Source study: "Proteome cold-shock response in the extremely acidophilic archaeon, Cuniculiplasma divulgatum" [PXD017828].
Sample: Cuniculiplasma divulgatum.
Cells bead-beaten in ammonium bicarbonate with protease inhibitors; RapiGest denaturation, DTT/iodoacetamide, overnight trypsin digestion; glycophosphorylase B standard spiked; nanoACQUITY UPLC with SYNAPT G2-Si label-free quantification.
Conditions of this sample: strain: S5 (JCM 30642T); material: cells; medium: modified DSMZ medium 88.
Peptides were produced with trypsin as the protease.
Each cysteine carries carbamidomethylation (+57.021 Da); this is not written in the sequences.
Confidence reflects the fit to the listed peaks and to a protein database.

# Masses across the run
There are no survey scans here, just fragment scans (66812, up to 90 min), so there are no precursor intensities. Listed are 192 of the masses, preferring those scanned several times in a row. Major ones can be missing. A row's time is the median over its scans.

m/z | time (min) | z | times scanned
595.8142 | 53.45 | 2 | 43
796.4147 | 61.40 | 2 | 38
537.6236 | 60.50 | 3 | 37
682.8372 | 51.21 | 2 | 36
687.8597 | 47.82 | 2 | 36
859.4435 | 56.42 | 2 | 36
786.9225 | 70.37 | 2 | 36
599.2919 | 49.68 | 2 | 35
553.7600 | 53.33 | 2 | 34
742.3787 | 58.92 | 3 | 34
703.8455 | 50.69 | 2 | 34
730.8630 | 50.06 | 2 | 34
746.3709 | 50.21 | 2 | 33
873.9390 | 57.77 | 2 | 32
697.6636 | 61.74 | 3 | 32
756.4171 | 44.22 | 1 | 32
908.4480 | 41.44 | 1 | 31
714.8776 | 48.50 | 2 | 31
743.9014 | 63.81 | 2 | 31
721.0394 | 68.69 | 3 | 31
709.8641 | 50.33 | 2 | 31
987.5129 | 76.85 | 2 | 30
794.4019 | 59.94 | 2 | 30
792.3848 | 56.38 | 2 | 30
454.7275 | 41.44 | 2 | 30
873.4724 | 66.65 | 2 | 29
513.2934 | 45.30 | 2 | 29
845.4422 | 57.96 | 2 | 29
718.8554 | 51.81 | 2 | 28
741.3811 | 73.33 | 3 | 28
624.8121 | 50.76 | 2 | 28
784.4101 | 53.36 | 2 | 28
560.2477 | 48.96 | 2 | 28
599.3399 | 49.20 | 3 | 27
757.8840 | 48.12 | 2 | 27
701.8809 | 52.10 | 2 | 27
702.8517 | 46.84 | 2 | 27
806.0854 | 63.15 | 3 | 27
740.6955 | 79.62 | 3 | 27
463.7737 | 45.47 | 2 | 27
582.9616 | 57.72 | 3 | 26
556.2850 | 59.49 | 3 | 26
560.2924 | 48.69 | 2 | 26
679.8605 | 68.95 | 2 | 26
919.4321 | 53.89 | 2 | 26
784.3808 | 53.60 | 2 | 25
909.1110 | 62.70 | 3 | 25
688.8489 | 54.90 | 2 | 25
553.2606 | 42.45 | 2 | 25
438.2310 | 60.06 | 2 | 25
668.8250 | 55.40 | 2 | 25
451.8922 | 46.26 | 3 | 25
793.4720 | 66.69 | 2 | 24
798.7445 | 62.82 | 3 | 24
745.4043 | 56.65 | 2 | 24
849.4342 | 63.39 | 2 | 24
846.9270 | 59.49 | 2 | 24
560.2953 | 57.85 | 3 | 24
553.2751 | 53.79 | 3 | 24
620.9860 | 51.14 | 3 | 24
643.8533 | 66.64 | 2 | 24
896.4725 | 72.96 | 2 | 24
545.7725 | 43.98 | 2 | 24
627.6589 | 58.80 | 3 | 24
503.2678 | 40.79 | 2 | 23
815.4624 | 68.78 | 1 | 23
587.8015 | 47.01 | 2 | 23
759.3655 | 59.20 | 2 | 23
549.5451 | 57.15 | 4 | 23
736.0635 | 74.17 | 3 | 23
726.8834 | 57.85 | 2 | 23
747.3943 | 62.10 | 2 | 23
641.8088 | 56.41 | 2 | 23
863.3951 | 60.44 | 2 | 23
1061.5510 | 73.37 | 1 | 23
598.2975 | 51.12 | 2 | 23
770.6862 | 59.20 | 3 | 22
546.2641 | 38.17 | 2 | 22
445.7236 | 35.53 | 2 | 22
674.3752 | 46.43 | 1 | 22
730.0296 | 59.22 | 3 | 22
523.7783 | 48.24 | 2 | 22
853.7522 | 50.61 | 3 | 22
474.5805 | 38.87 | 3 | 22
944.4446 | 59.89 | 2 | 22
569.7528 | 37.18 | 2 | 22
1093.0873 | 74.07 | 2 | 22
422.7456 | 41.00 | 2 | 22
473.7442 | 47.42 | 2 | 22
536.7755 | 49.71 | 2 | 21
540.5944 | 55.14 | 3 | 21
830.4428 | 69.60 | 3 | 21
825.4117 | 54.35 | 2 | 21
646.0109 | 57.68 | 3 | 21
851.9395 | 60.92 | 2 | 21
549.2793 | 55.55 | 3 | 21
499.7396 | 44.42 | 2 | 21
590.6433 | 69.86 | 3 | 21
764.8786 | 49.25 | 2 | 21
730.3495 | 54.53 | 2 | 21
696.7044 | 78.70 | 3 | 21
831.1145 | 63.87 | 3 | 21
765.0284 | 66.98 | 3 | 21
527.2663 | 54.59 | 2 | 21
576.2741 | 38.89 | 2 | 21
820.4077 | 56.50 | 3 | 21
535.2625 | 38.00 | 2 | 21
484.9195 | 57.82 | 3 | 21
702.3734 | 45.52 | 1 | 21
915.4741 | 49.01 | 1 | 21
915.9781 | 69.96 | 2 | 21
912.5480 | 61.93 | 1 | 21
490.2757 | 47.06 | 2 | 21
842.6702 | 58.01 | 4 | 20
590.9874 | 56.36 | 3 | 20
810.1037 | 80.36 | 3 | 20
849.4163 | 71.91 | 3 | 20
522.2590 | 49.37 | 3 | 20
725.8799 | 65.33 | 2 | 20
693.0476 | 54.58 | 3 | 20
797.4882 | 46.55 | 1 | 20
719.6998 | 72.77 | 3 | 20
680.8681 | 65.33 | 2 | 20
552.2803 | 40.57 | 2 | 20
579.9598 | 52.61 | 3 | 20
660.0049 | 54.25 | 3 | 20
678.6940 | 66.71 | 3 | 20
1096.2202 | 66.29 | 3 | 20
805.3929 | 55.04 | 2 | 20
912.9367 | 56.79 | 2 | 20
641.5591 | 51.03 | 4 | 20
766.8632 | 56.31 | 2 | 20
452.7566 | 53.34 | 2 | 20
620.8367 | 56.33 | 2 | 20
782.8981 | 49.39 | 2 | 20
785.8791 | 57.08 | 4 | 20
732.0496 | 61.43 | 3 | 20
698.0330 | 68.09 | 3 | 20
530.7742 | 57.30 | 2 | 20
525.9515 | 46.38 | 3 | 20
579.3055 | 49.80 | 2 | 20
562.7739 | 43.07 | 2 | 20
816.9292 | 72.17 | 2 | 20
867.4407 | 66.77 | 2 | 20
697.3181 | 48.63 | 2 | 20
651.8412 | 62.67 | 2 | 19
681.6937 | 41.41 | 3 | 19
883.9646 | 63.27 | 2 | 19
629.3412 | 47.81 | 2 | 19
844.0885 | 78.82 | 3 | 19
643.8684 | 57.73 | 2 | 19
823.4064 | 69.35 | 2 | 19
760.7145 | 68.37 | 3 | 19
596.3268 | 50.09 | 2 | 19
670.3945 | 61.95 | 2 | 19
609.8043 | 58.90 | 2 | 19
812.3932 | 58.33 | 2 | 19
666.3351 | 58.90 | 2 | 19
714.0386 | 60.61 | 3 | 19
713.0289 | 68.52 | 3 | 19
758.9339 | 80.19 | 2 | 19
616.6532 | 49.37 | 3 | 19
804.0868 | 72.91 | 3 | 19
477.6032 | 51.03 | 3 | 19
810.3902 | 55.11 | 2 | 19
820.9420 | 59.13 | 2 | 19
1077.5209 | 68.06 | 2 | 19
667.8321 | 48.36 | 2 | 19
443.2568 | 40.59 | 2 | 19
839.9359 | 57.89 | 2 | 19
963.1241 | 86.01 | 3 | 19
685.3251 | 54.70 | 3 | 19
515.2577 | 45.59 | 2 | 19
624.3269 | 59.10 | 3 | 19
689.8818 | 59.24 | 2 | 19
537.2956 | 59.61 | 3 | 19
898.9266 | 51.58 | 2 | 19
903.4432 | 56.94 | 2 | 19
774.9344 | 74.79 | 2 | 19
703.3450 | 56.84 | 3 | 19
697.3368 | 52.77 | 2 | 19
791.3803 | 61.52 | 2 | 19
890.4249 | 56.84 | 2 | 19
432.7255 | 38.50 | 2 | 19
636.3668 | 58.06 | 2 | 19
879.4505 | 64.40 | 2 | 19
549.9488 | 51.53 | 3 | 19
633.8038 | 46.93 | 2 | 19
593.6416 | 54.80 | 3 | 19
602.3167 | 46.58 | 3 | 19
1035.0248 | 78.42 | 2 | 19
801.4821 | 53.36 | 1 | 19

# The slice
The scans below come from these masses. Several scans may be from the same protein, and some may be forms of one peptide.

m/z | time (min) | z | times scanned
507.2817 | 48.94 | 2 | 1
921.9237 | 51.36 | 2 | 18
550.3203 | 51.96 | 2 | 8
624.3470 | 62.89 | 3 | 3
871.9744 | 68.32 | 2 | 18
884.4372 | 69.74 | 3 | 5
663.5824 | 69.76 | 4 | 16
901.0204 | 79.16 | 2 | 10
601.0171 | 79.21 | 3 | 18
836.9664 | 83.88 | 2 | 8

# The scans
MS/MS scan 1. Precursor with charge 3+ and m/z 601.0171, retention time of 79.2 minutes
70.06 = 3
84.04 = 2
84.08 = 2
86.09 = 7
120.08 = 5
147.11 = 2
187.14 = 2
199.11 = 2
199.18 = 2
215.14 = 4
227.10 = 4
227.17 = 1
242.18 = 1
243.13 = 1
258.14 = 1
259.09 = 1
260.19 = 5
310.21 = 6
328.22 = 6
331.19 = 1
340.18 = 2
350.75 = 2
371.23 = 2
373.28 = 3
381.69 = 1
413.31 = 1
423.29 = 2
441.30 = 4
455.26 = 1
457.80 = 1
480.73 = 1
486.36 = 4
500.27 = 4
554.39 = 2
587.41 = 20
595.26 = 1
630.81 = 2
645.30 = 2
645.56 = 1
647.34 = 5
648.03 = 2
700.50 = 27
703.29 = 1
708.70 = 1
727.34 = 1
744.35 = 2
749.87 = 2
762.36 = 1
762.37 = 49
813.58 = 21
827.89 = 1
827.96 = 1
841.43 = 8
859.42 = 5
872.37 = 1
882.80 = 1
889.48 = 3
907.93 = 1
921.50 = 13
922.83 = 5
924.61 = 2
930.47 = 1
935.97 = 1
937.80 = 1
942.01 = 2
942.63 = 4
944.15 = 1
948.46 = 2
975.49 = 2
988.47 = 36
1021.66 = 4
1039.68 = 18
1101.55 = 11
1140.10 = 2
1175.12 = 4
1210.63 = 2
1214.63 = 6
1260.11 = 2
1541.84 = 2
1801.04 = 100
Possible sequences:
1) KLEEFDPELLTLIIK (firm)
Fragment annotation: 86.09 (Imm-L/I), 120.08 (Imm-F), 187.14 (y3 2+), 199.11 (int PE-CO), 215.14 (int LT), 227.10 (int PE), 242.18 (b2), 259.09 (int EE), 260.19 (y2), 310.21 (int LLT-H2O), 328.22 (int LLT), 340.18 (int PEL), 350.75 (y6 2+), 371.23 (b3), 373.28 (y3), 381.69 (b6 2+), 441.30 (int LLTL), 486.36 (y4), 500.27 (b4), 587.41 (y5), 647.34 (b5), 700.50 (y6), 744.35 (b6-H2O), 762.37 (b6), 813.58 (y7), 827.96 (b14 2+), 859.42 (b7), 924.61 (y8-H2O), 942.63 (y8), 988.47 (b8), 1021.66 (y9-H2O), 1039.68 (y9), 1101.55 (b9), 1214.63 (b10), 1541.84 (b13), 1801.04 (precursor)

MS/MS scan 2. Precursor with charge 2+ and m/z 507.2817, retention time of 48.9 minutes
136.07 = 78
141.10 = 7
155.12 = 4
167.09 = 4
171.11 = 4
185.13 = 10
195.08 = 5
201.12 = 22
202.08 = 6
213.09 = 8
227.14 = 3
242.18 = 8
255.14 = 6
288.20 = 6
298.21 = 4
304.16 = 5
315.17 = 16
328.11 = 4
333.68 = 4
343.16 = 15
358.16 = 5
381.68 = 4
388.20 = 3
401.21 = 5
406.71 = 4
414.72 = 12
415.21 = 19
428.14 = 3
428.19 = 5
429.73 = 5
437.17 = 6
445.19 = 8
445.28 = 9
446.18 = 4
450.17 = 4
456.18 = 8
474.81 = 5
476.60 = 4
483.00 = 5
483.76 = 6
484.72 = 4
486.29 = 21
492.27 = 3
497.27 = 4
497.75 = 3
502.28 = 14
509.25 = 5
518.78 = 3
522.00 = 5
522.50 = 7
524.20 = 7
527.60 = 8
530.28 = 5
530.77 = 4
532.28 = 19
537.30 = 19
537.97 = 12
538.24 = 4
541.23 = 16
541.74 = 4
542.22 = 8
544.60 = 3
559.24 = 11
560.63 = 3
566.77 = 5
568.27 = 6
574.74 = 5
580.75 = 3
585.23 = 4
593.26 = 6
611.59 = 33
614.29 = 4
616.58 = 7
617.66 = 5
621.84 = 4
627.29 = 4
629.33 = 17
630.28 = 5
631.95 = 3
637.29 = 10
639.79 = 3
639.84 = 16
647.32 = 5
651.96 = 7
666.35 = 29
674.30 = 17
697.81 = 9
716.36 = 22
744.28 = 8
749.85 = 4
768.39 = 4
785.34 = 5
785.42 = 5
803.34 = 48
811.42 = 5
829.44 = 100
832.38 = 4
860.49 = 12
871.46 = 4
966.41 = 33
Possible sequences:
1) AILSPDEIR (good)
Fragment annotation: 185.13 (b2), 288.20 (y2), 298.21 (b3), 315.17 (y5 2+), 406.71 (y7-NH3 2+), 532.28 (y4), 629.33 (y5), 716.36 (y6), 811.42 (y7-H2O), 829.44 (y7)

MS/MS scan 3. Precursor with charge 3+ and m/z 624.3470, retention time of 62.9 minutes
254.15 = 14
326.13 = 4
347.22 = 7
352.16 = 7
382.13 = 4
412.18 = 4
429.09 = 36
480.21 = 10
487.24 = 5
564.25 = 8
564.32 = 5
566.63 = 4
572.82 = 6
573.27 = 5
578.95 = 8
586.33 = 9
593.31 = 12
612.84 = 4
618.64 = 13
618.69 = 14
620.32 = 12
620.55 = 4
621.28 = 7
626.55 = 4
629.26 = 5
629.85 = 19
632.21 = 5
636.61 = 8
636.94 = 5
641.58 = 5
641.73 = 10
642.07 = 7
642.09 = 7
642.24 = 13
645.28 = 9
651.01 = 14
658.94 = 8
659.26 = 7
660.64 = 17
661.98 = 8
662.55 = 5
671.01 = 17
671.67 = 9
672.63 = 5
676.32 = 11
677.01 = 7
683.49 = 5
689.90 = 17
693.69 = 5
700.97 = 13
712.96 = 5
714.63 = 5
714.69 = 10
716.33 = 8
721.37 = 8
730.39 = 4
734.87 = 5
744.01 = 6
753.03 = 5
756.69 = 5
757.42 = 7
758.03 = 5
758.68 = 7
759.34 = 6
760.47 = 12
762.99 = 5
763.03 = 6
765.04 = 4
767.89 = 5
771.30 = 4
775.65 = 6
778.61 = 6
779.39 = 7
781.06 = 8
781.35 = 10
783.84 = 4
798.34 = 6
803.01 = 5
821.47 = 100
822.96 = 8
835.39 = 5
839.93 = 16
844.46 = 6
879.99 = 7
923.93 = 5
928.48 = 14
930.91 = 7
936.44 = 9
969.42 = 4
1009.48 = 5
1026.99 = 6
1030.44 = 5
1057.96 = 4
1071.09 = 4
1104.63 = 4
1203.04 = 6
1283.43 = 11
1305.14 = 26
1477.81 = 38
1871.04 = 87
Possible sequences:
1) INNIQFAILSPDEIRK (tentative)
Fragment annotation: 730.39 (b6), 757.42 (y6), 844.46 (y7), 1871.04 (precursor)

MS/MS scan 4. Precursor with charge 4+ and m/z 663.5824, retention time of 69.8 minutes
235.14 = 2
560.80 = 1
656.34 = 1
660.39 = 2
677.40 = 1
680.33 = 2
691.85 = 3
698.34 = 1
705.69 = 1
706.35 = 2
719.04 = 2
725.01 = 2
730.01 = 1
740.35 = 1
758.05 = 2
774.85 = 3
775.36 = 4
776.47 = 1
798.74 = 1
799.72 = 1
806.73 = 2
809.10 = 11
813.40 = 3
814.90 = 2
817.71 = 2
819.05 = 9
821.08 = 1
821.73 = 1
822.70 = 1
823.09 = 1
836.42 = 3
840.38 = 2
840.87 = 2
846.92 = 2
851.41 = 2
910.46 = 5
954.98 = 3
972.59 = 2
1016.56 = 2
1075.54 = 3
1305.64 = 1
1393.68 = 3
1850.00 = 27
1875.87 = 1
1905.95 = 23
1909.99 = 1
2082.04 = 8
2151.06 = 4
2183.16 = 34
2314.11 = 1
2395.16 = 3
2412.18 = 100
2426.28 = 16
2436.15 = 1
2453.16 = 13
Possible sequences:
1) VDECPGHFGHIDLAMPVVQVGFVK (tentative)
Fragment annotation: 677.40 (y6), 774.85 (b14 2+), 775.36 (b14 2+ iso1), 776.47 (y7), 840.38 (b15 2+), 851.41 (y23 3+), 972.59 (y9), 1875.87 (b17)

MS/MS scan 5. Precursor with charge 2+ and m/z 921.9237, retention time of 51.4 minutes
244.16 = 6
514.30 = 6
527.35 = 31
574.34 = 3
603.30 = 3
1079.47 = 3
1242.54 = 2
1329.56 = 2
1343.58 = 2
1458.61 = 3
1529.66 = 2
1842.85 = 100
Possible sequences:
1) VITADTYDDDGYPIER (good)
Fragment annotation: 514.30 (y4), 1079.47 (y9), 1242.54 (y10), 1329.56 (b12), 1343.58 (y11), 1458.61 (y12), 1529.66 (y13), 1842.85 (precursor)

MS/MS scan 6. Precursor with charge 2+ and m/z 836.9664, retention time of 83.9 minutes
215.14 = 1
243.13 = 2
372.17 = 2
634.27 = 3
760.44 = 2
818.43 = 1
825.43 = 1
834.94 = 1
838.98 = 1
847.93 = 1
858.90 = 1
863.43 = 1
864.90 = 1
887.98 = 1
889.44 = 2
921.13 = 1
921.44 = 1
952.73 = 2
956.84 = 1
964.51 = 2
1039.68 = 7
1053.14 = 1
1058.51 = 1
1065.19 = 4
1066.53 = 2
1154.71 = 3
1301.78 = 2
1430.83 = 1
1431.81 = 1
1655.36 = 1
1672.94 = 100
Possible sequences:
1) LEEFDPELLTLIIK (good)
Fragment annotation: 215.14 (a2), 243.13 (b2), 372.17 (b3), 634.27 (b5), 1039.68 (y9), 1154.71 (y10), 1301.78 (y11), 1430.83 (y12), 1672.94 (precursor)

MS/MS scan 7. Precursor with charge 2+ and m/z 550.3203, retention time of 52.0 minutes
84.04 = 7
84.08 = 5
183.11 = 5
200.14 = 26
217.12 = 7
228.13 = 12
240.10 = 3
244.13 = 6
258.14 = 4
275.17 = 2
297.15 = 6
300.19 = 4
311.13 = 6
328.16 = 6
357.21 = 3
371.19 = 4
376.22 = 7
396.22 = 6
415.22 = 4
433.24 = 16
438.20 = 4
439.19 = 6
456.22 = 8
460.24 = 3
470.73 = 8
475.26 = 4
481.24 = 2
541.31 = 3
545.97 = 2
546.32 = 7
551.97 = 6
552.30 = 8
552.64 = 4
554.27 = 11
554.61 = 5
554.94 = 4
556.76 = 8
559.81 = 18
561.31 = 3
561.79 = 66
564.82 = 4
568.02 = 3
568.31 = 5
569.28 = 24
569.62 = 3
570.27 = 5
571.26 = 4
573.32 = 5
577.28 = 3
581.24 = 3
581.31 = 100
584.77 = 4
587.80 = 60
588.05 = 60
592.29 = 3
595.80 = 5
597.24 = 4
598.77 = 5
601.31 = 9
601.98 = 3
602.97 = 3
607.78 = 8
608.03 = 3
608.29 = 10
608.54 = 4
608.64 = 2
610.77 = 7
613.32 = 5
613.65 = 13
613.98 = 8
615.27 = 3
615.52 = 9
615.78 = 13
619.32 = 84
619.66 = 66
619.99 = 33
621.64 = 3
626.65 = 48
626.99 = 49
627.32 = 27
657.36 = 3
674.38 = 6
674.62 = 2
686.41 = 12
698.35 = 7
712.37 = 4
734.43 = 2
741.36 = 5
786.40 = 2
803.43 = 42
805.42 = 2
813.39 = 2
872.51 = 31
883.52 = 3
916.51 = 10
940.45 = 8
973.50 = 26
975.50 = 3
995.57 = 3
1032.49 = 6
Possible sequences:
1) NLSVILDKPT (speculative)
Fragment annotation: 200.14 (a2), 217.12 (y2), 228.13 (b2), 297.15 (b3-H2O), 396.22 (b4-H2O), 460.24 (y4), 541.31 (precursor-H2O 2+), 573.32 (y5), 686.41 (y6), 872.51 (y8), 883.52 (b8)

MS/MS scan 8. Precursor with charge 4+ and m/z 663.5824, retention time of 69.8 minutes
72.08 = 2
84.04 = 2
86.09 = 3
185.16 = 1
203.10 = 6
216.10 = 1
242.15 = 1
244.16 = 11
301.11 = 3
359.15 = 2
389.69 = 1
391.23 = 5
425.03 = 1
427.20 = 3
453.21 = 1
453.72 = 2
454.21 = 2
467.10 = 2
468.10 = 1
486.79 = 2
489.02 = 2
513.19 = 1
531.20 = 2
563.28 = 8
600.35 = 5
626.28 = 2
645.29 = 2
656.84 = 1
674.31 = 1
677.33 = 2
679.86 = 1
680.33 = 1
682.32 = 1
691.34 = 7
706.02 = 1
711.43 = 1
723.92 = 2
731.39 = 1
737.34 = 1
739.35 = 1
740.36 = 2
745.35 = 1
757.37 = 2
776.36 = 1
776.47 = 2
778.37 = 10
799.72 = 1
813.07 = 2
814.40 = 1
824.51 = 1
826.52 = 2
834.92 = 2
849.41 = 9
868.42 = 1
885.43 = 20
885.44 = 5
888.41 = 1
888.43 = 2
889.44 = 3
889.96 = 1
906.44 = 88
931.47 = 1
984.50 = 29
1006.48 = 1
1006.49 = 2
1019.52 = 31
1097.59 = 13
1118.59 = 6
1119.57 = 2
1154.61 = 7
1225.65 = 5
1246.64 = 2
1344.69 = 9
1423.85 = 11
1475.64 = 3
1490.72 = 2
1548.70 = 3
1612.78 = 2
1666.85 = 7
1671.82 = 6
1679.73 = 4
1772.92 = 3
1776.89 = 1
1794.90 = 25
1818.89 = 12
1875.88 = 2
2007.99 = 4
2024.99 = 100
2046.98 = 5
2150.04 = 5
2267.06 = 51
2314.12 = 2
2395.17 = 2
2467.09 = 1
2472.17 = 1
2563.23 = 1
Possible sequences:
1) VDECPGHFGHIDLAMPVVQVGFVK (tentative)
Fragment annotation: 486.79 (y9 2+), 776.47 (y7), 813.07 (y22 3+), 1154.61 (y21 2+), 1548.70 (b14), 1679.73 (b15), 1875.88 (b17)

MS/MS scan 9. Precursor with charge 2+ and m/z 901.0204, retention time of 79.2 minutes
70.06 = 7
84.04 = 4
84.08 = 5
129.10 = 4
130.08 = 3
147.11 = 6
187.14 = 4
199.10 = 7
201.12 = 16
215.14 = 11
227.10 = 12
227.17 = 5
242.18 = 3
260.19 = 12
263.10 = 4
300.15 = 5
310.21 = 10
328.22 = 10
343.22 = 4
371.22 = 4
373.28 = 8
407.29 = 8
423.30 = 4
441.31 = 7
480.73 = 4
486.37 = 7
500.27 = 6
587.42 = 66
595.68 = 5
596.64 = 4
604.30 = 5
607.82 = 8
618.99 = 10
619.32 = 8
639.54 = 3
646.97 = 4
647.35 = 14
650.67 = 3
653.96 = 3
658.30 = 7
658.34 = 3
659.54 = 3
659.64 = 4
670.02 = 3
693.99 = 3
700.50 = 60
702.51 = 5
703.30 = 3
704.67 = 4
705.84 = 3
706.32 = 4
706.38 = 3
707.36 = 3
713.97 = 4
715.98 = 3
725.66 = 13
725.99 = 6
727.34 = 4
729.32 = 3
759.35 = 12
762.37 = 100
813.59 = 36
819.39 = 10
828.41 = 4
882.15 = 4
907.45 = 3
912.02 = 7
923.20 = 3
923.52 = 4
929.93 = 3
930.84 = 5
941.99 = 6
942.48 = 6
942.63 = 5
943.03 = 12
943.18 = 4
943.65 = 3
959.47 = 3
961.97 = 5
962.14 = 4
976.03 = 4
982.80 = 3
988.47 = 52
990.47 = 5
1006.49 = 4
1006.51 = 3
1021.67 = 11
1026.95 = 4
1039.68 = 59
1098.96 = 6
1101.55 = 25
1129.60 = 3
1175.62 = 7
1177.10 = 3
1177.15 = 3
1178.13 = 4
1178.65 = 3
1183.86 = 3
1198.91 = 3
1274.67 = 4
Same neutral mass as scan 1, at another charge and at about the same time. Recurring here: that scan's y2, y3, y4, y5, y6, y7, y8 and y9.
Possible sequences:
1) KLEEFDPELLTLIIK (firm)
Fragment annotation: 130.08 (y1-NH3), 147.11 (y1), 242.18 (b2), 260.19 (y2), 371.22 (b3), 373.28 (y3), 407.29 (y7 2+), 441.31 (int LLTL), 486.37 (y4), 500.27 (b4), 587.42 (y5), 607.82 (b10 2+), 647.35 (b5), 658.34 (b11 2+), 700.50 (y6), 706.38 (b12-NH3 2+), 762.37 (b6), 813.59 (y7), 942.63 (y8), 988.47 (b8), 1021.67 (y9-H2O), 1039.68 (y9), 1101.55 (b9)

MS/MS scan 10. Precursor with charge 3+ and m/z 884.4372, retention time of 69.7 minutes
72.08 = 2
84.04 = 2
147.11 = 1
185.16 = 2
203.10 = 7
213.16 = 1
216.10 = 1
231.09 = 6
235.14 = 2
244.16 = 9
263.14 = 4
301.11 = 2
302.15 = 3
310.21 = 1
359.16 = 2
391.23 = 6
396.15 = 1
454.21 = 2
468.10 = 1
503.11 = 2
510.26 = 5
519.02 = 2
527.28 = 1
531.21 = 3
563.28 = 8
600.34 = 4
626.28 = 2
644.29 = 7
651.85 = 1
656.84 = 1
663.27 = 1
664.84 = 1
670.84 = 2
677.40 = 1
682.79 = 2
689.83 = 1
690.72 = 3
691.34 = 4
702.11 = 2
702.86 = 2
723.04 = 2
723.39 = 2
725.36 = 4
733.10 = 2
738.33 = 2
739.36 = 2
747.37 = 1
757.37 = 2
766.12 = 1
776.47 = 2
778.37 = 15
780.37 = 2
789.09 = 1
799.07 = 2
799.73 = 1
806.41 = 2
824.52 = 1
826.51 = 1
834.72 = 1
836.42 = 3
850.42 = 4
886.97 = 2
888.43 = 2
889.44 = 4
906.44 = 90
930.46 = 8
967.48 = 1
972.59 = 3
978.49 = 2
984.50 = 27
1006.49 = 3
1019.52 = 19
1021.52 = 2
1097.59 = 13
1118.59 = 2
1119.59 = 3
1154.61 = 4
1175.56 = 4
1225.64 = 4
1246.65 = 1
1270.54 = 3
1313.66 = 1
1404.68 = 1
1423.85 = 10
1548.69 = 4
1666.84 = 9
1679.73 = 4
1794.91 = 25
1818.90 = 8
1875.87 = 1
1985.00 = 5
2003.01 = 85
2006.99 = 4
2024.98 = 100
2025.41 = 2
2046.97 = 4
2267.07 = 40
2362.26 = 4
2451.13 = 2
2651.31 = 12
Possible sequences:
1) VDECPGHFGHIDLAMPVVQVGFVK (good)
Fragment annotation: 677.40 (y6), 682.79 (b12 2+), 776.47 (y7), 972.59 (y9), 1154.61 (y21 2+), 1548.69 (b14), 1679.73 (b15), 1875.87 (b17), 2651.31 (precursor)

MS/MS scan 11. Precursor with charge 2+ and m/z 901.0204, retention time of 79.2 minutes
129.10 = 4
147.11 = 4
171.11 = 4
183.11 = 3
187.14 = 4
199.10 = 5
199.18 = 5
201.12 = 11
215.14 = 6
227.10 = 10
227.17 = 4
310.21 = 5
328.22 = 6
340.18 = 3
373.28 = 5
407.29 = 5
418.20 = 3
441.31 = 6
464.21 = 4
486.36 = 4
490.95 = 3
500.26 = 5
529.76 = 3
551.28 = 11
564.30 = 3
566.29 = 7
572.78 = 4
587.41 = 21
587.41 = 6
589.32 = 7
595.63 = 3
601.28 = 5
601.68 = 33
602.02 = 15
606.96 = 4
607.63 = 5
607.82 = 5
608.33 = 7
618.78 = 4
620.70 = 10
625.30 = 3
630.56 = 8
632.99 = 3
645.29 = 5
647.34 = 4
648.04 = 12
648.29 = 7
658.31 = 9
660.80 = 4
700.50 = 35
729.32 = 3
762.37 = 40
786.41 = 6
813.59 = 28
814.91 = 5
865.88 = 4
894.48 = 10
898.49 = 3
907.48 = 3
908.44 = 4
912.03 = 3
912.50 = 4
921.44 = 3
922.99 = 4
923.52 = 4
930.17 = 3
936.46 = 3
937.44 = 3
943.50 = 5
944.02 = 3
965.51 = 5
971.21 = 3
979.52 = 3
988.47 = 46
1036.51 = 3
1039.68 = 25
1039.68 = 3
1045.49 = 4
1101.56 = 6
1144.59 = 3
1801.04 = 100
Same precursor as scan 9 and at about the same time. The peaks in common include scan 9's b10 2+, y3, y4, y5, y6, y7, y7 2+ and y9.
Possible sequences:
1) KLEEFDPELLTLIIK (firm)
Fragment annotation: 310.21 (int LLT-H2O), 328.22 (int LLT), 340.18 (int PEL), 373.28 (y3), 407.29 (y7 2+), 441.31 (int LLTL), 486.36 (y4), 551.28 (b9 2+), 587.41 (y5), 607.82 (b10 2+), 647.34 (b5), 700.50 (y6), 762.37 (b6), 813.59 (y7), 988.47 (b8), 1039.68 (y9), 1101.56 (b9), 1801.04 (precursor)

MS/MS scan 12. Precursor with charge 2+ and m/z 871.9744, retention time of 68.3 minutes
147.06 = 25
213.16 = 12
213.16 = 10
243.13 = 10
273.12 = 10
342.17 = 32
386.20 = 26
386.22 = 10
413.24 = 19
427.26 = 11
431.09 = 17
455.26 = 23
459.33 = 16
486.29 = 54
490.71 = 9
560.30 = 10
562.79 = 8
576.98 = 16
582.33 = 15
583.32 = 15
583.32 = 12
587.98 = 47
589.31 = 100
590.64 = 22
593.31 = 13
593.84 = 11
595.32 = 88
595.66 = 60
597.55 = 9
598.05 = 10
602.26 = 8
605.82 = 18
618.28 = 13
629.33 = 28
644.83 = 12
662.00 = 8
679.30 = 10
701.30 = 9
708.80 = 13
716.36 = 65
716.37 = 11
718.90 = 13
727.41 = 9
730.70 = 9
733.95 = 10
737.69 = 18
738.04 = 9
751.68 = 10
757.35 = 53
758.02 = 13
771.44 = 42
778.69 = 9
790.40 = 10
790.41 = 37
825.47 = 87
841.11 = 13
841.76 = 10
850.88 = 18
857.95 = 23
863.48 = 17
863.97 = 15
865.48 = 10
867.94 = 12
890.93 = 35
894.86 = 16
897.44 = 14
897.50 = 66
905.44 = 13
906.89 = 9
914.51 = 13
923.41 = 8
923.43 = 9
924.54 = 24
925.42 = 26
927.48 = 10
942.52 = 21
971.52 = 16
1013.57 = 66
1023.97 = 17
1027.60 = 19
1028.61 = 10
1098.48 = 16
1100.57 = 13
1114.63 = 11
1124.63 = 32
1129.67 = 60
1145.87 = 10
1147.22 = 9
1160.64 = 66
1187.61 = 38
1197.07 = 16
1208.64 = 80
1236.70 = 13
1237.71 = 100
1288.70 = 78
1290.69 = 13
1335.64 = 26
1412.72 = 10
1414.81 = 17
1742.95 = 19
Relative to scan 2, the neutral mass is about 729.39 Da heavier. The peaks in common include scan 2's y5 and y6. Moved by the same mass: that scan's b2 to 914.51 (b8 here), b3 to 1027.60 (b9 here).
Possible sequences:
1) INNIQFAILSPDEIR (firm)
Fragment annotation: 342.17 (b3), 455.26 (b4), 583.32 (b5), 629.33 (y5), 716.36 (y6), 914.51 (b8), 942.52 (y8), 1013.57 (y9), 1027.60 (b9), 1114.63 (b10), 1160.64 (y10), 1288.70 (y11), 1742.95 (precursor)

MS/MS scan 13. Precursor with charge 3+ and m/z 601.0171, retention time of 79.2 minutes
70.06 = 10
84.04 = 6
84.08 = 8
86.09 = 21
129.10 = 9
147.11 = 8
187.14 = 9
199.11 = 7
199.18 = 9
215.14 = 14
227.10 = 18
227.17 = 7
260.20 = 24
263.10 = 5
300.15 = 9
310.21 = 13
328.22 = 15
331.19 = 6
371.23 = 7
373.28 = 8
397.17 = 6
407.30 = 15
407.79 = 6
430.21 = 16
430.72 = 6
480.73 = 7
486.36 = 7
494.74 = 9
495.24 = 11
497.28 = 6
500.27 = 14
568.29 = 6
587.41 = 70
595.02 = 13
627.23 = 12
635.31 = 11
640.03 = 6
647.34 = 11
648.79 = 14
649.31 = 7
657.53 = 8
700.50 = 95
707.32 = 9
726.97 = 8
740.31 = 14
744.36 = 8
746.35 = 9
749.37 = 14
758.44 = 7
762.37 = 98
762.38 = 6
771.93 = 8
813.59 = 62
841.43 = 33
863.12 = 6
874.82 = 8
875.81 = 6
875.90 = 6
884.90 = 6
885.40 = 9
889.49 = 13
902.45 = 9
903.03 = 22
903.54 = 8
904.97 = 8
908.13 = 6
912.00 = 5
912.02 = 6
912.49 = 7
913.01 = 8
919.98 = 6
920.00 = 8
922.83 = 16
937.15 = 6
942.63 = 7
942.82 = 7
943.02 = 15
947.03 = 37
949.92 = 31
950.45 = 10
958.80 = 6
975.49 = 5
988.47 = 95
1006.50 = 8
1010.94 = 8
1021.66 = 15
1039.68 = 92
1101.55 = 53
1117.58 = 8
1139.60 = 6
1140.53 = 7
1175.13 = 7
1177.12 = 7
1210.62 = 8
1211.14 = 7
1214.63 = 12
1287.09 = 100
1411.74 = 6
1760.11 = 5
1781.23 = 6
The same precursor as scan 1 and at about the same time. Recurring here: scan 1's y3, y3 2+, y4, y5, y6, y7, y8 and y9.
Possible sequences:
1) KLEEFDPELLTLIIK (firm)
Fragment annotation: 86.09 (Imm-L/I), 187.14 (y3 2+), 227.10 (int PE), 227.17 (int LL), 260.20 (y2), 263.10 (int FD), 328.22 (int LLT), 371.23 (b3), 373.28 (y3), 407.30 (y7 2+), 430.21 (b7 2+), 486.36 (y4), 494.74 (b8 2+), 495.24 (b8 2+ iso1), 500.27 (b4), 587.41 (y5), 595.02 (precursor-H2O 3+), 647.34 (b5), 700.50 (y6), 744.36 (b6-H2O), 762.37 (b6), 771.93 (y13-NH3 2+), 813.59 (y7), 942.63 (y8), 988.47 (b8), 1021.66 (y9-H2O), 1039.68 (y9), 1101.55 (b9), 1214.63 (b10), 1411.74 (b12-NH3)

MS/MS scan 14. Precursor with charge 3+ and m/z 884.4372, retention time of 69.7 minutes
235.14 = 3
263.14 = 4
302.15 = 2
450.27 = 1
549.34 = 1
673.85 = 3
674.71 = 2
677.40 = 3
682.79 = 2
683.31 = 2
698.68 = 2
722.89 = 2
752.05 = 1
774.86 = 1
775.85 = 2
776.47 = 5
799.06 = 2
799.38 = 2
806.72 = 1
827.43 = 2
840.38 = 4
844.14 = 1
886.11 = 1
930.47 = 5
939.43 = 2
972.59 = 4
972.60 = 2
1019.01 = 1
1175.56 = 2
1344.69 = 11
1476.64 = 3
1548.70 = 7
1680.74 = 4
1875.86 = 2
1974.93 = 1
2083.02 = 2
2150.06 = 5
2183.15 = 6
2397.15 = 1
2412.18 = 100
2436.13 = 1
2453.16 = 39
Same precursor as scan 10 and at about the same time. The peaks in common include scan 10's b12 2+, b14, b17, y6, y7 and y9.
Possible sequences:
1) VDECPGHFGHIDLAMPVVQVGFVK (good)
Fragment annotation: 450.27 (y4), 549.34 (y5), 677.40 (y6), 682.79 (b12 2+), 774.86 (b14 2+), 776.47 (y7), 840.38 (b15 2+), 972.59 (y9), 1548.70 (b14), 1875.86 (b17), 1974.93 (b18)

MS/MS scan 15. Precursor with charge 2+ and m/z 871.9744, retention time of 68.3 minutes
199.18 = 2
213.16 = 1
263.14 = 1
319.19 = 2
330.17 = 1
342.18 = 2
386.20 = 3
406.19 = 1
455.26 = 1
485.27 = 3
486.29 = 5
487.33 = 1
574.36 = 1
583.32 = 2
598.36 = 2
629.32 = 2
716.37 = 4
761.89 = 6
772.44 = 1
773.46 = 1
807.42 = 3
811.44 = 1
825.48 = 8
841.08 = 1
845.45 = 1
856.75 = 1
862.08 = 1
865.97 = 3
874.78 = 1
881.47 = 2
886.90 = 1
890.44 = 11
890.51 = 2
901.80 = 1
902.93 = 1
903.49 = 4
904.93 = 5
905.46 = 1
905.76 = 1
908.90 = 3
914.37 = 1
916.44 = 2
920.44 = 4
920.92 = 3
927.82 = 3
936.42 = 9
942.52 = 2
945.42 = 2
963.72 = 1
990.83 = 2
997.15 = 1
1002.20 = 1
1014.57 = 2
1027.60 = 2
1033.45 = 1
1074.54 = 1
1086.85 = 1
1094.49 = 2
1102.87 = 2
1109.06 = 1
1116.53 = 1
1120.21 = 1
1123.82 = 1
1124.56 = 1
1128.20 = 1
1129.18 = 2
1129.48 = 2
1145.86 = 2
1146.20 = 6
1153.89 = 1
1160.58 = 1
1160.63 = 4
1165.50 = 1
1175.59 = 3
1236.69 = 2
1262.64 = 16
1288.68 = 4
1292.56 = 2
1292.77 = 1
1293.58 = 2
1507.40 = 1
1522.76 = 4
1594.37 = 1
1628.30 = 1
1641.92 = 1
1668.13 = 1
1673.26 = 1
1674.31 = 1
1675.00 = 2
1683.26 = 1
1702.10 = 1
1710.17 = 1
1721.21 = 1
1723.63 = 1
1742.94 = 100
Same precursor as scan 12 and at about the same time. Shared peaks include scan 12's b4, b5, b9, y5, y6, y8, y10 and y11.
Possible sequences:
1) INNIQFAILSPDEIR (good)
Fragment annotation: 342.18 (b3), 455.26 (b4), 583.32 (b5), 629.32 (y5), 716.37 (y6), 811.44 (y7-H2O), 942.52 (y8), 1027.60 (b9), 1160.63 (y10), 1288.68 (y11), 1742.94 (precursor)

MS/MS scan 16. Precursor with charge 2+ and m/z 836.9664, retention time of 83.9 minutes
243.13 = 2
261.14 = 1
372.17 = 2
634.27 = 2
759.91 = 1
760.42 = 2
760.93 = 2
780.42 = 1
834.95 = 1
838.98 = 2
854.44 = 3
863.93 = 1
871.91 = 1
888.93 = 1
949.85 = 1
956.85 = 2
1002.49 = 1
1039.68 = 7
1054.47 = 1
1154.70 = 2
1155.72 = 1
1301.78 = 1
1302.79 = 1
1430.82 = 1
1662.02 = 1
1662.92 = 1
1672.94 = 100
The same precursor as scan 6 and at about the same time. Shared peaks include that scan's b2, b3, b5, y9, y10, y11 and y12.
Possible sequences:
1) LEEFDPELLTLIIK (good)
Fragment annotation: 243.13 (b2), 372.17 (b3), 634.27 (b5), 780.42 (y13 2+), 1039.68 (y9), 1154.70 (y10), 1301.78 (y11), 1302.79 (y11 iso1), 1430.82 (y12)

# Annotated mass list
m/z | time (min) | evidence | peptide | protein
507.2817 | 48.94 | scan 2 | AILSPDEIR | rpo1N
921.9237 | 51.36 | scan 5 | VITADTYDDDGYPIER | rpo1N
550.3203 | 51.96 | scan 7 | NLSVILDKPT (only a guess) | rpo1N, if the peptide is right
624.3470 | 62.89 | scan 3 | INNIQFAILSPDEIRK (only a guess) | rpo1N, if the peptide is right
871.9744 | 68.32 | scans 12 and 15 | INNIQFAILSPDEIR | rpo1N
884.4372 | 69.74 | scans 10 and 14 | VDECPGHFGHIDLAMPVVQVGFVK | rpo1N
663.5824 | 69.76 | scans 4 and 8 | VDECPGHFGHIDLAMPVVQVGFVK (uncertain) | rpo1N, if the peptide is right
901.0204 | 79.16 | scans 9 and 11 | KLEEFDPELLTLIIK | rpo1N
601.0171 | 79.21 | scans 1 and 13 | KLEEFDPELLTLIIK | rpo1N
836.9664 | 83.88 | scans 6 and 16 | LEEFDPELLTLIIK | rpo1N

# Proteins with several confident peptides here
- Scans 1, 2, 5, 6, 9, 10, 11, 12, 13, 14, 15 and 16: 6 peptides of DNA-directed RNA polymerase subunit Rpo1N (rpo1N, A0A1N5VUE4). These scans cover residues 9-23, 30-45, 68-91 and 125-139 of its 900 residues. Scans 3, 4, 7 and 8 may belong here too.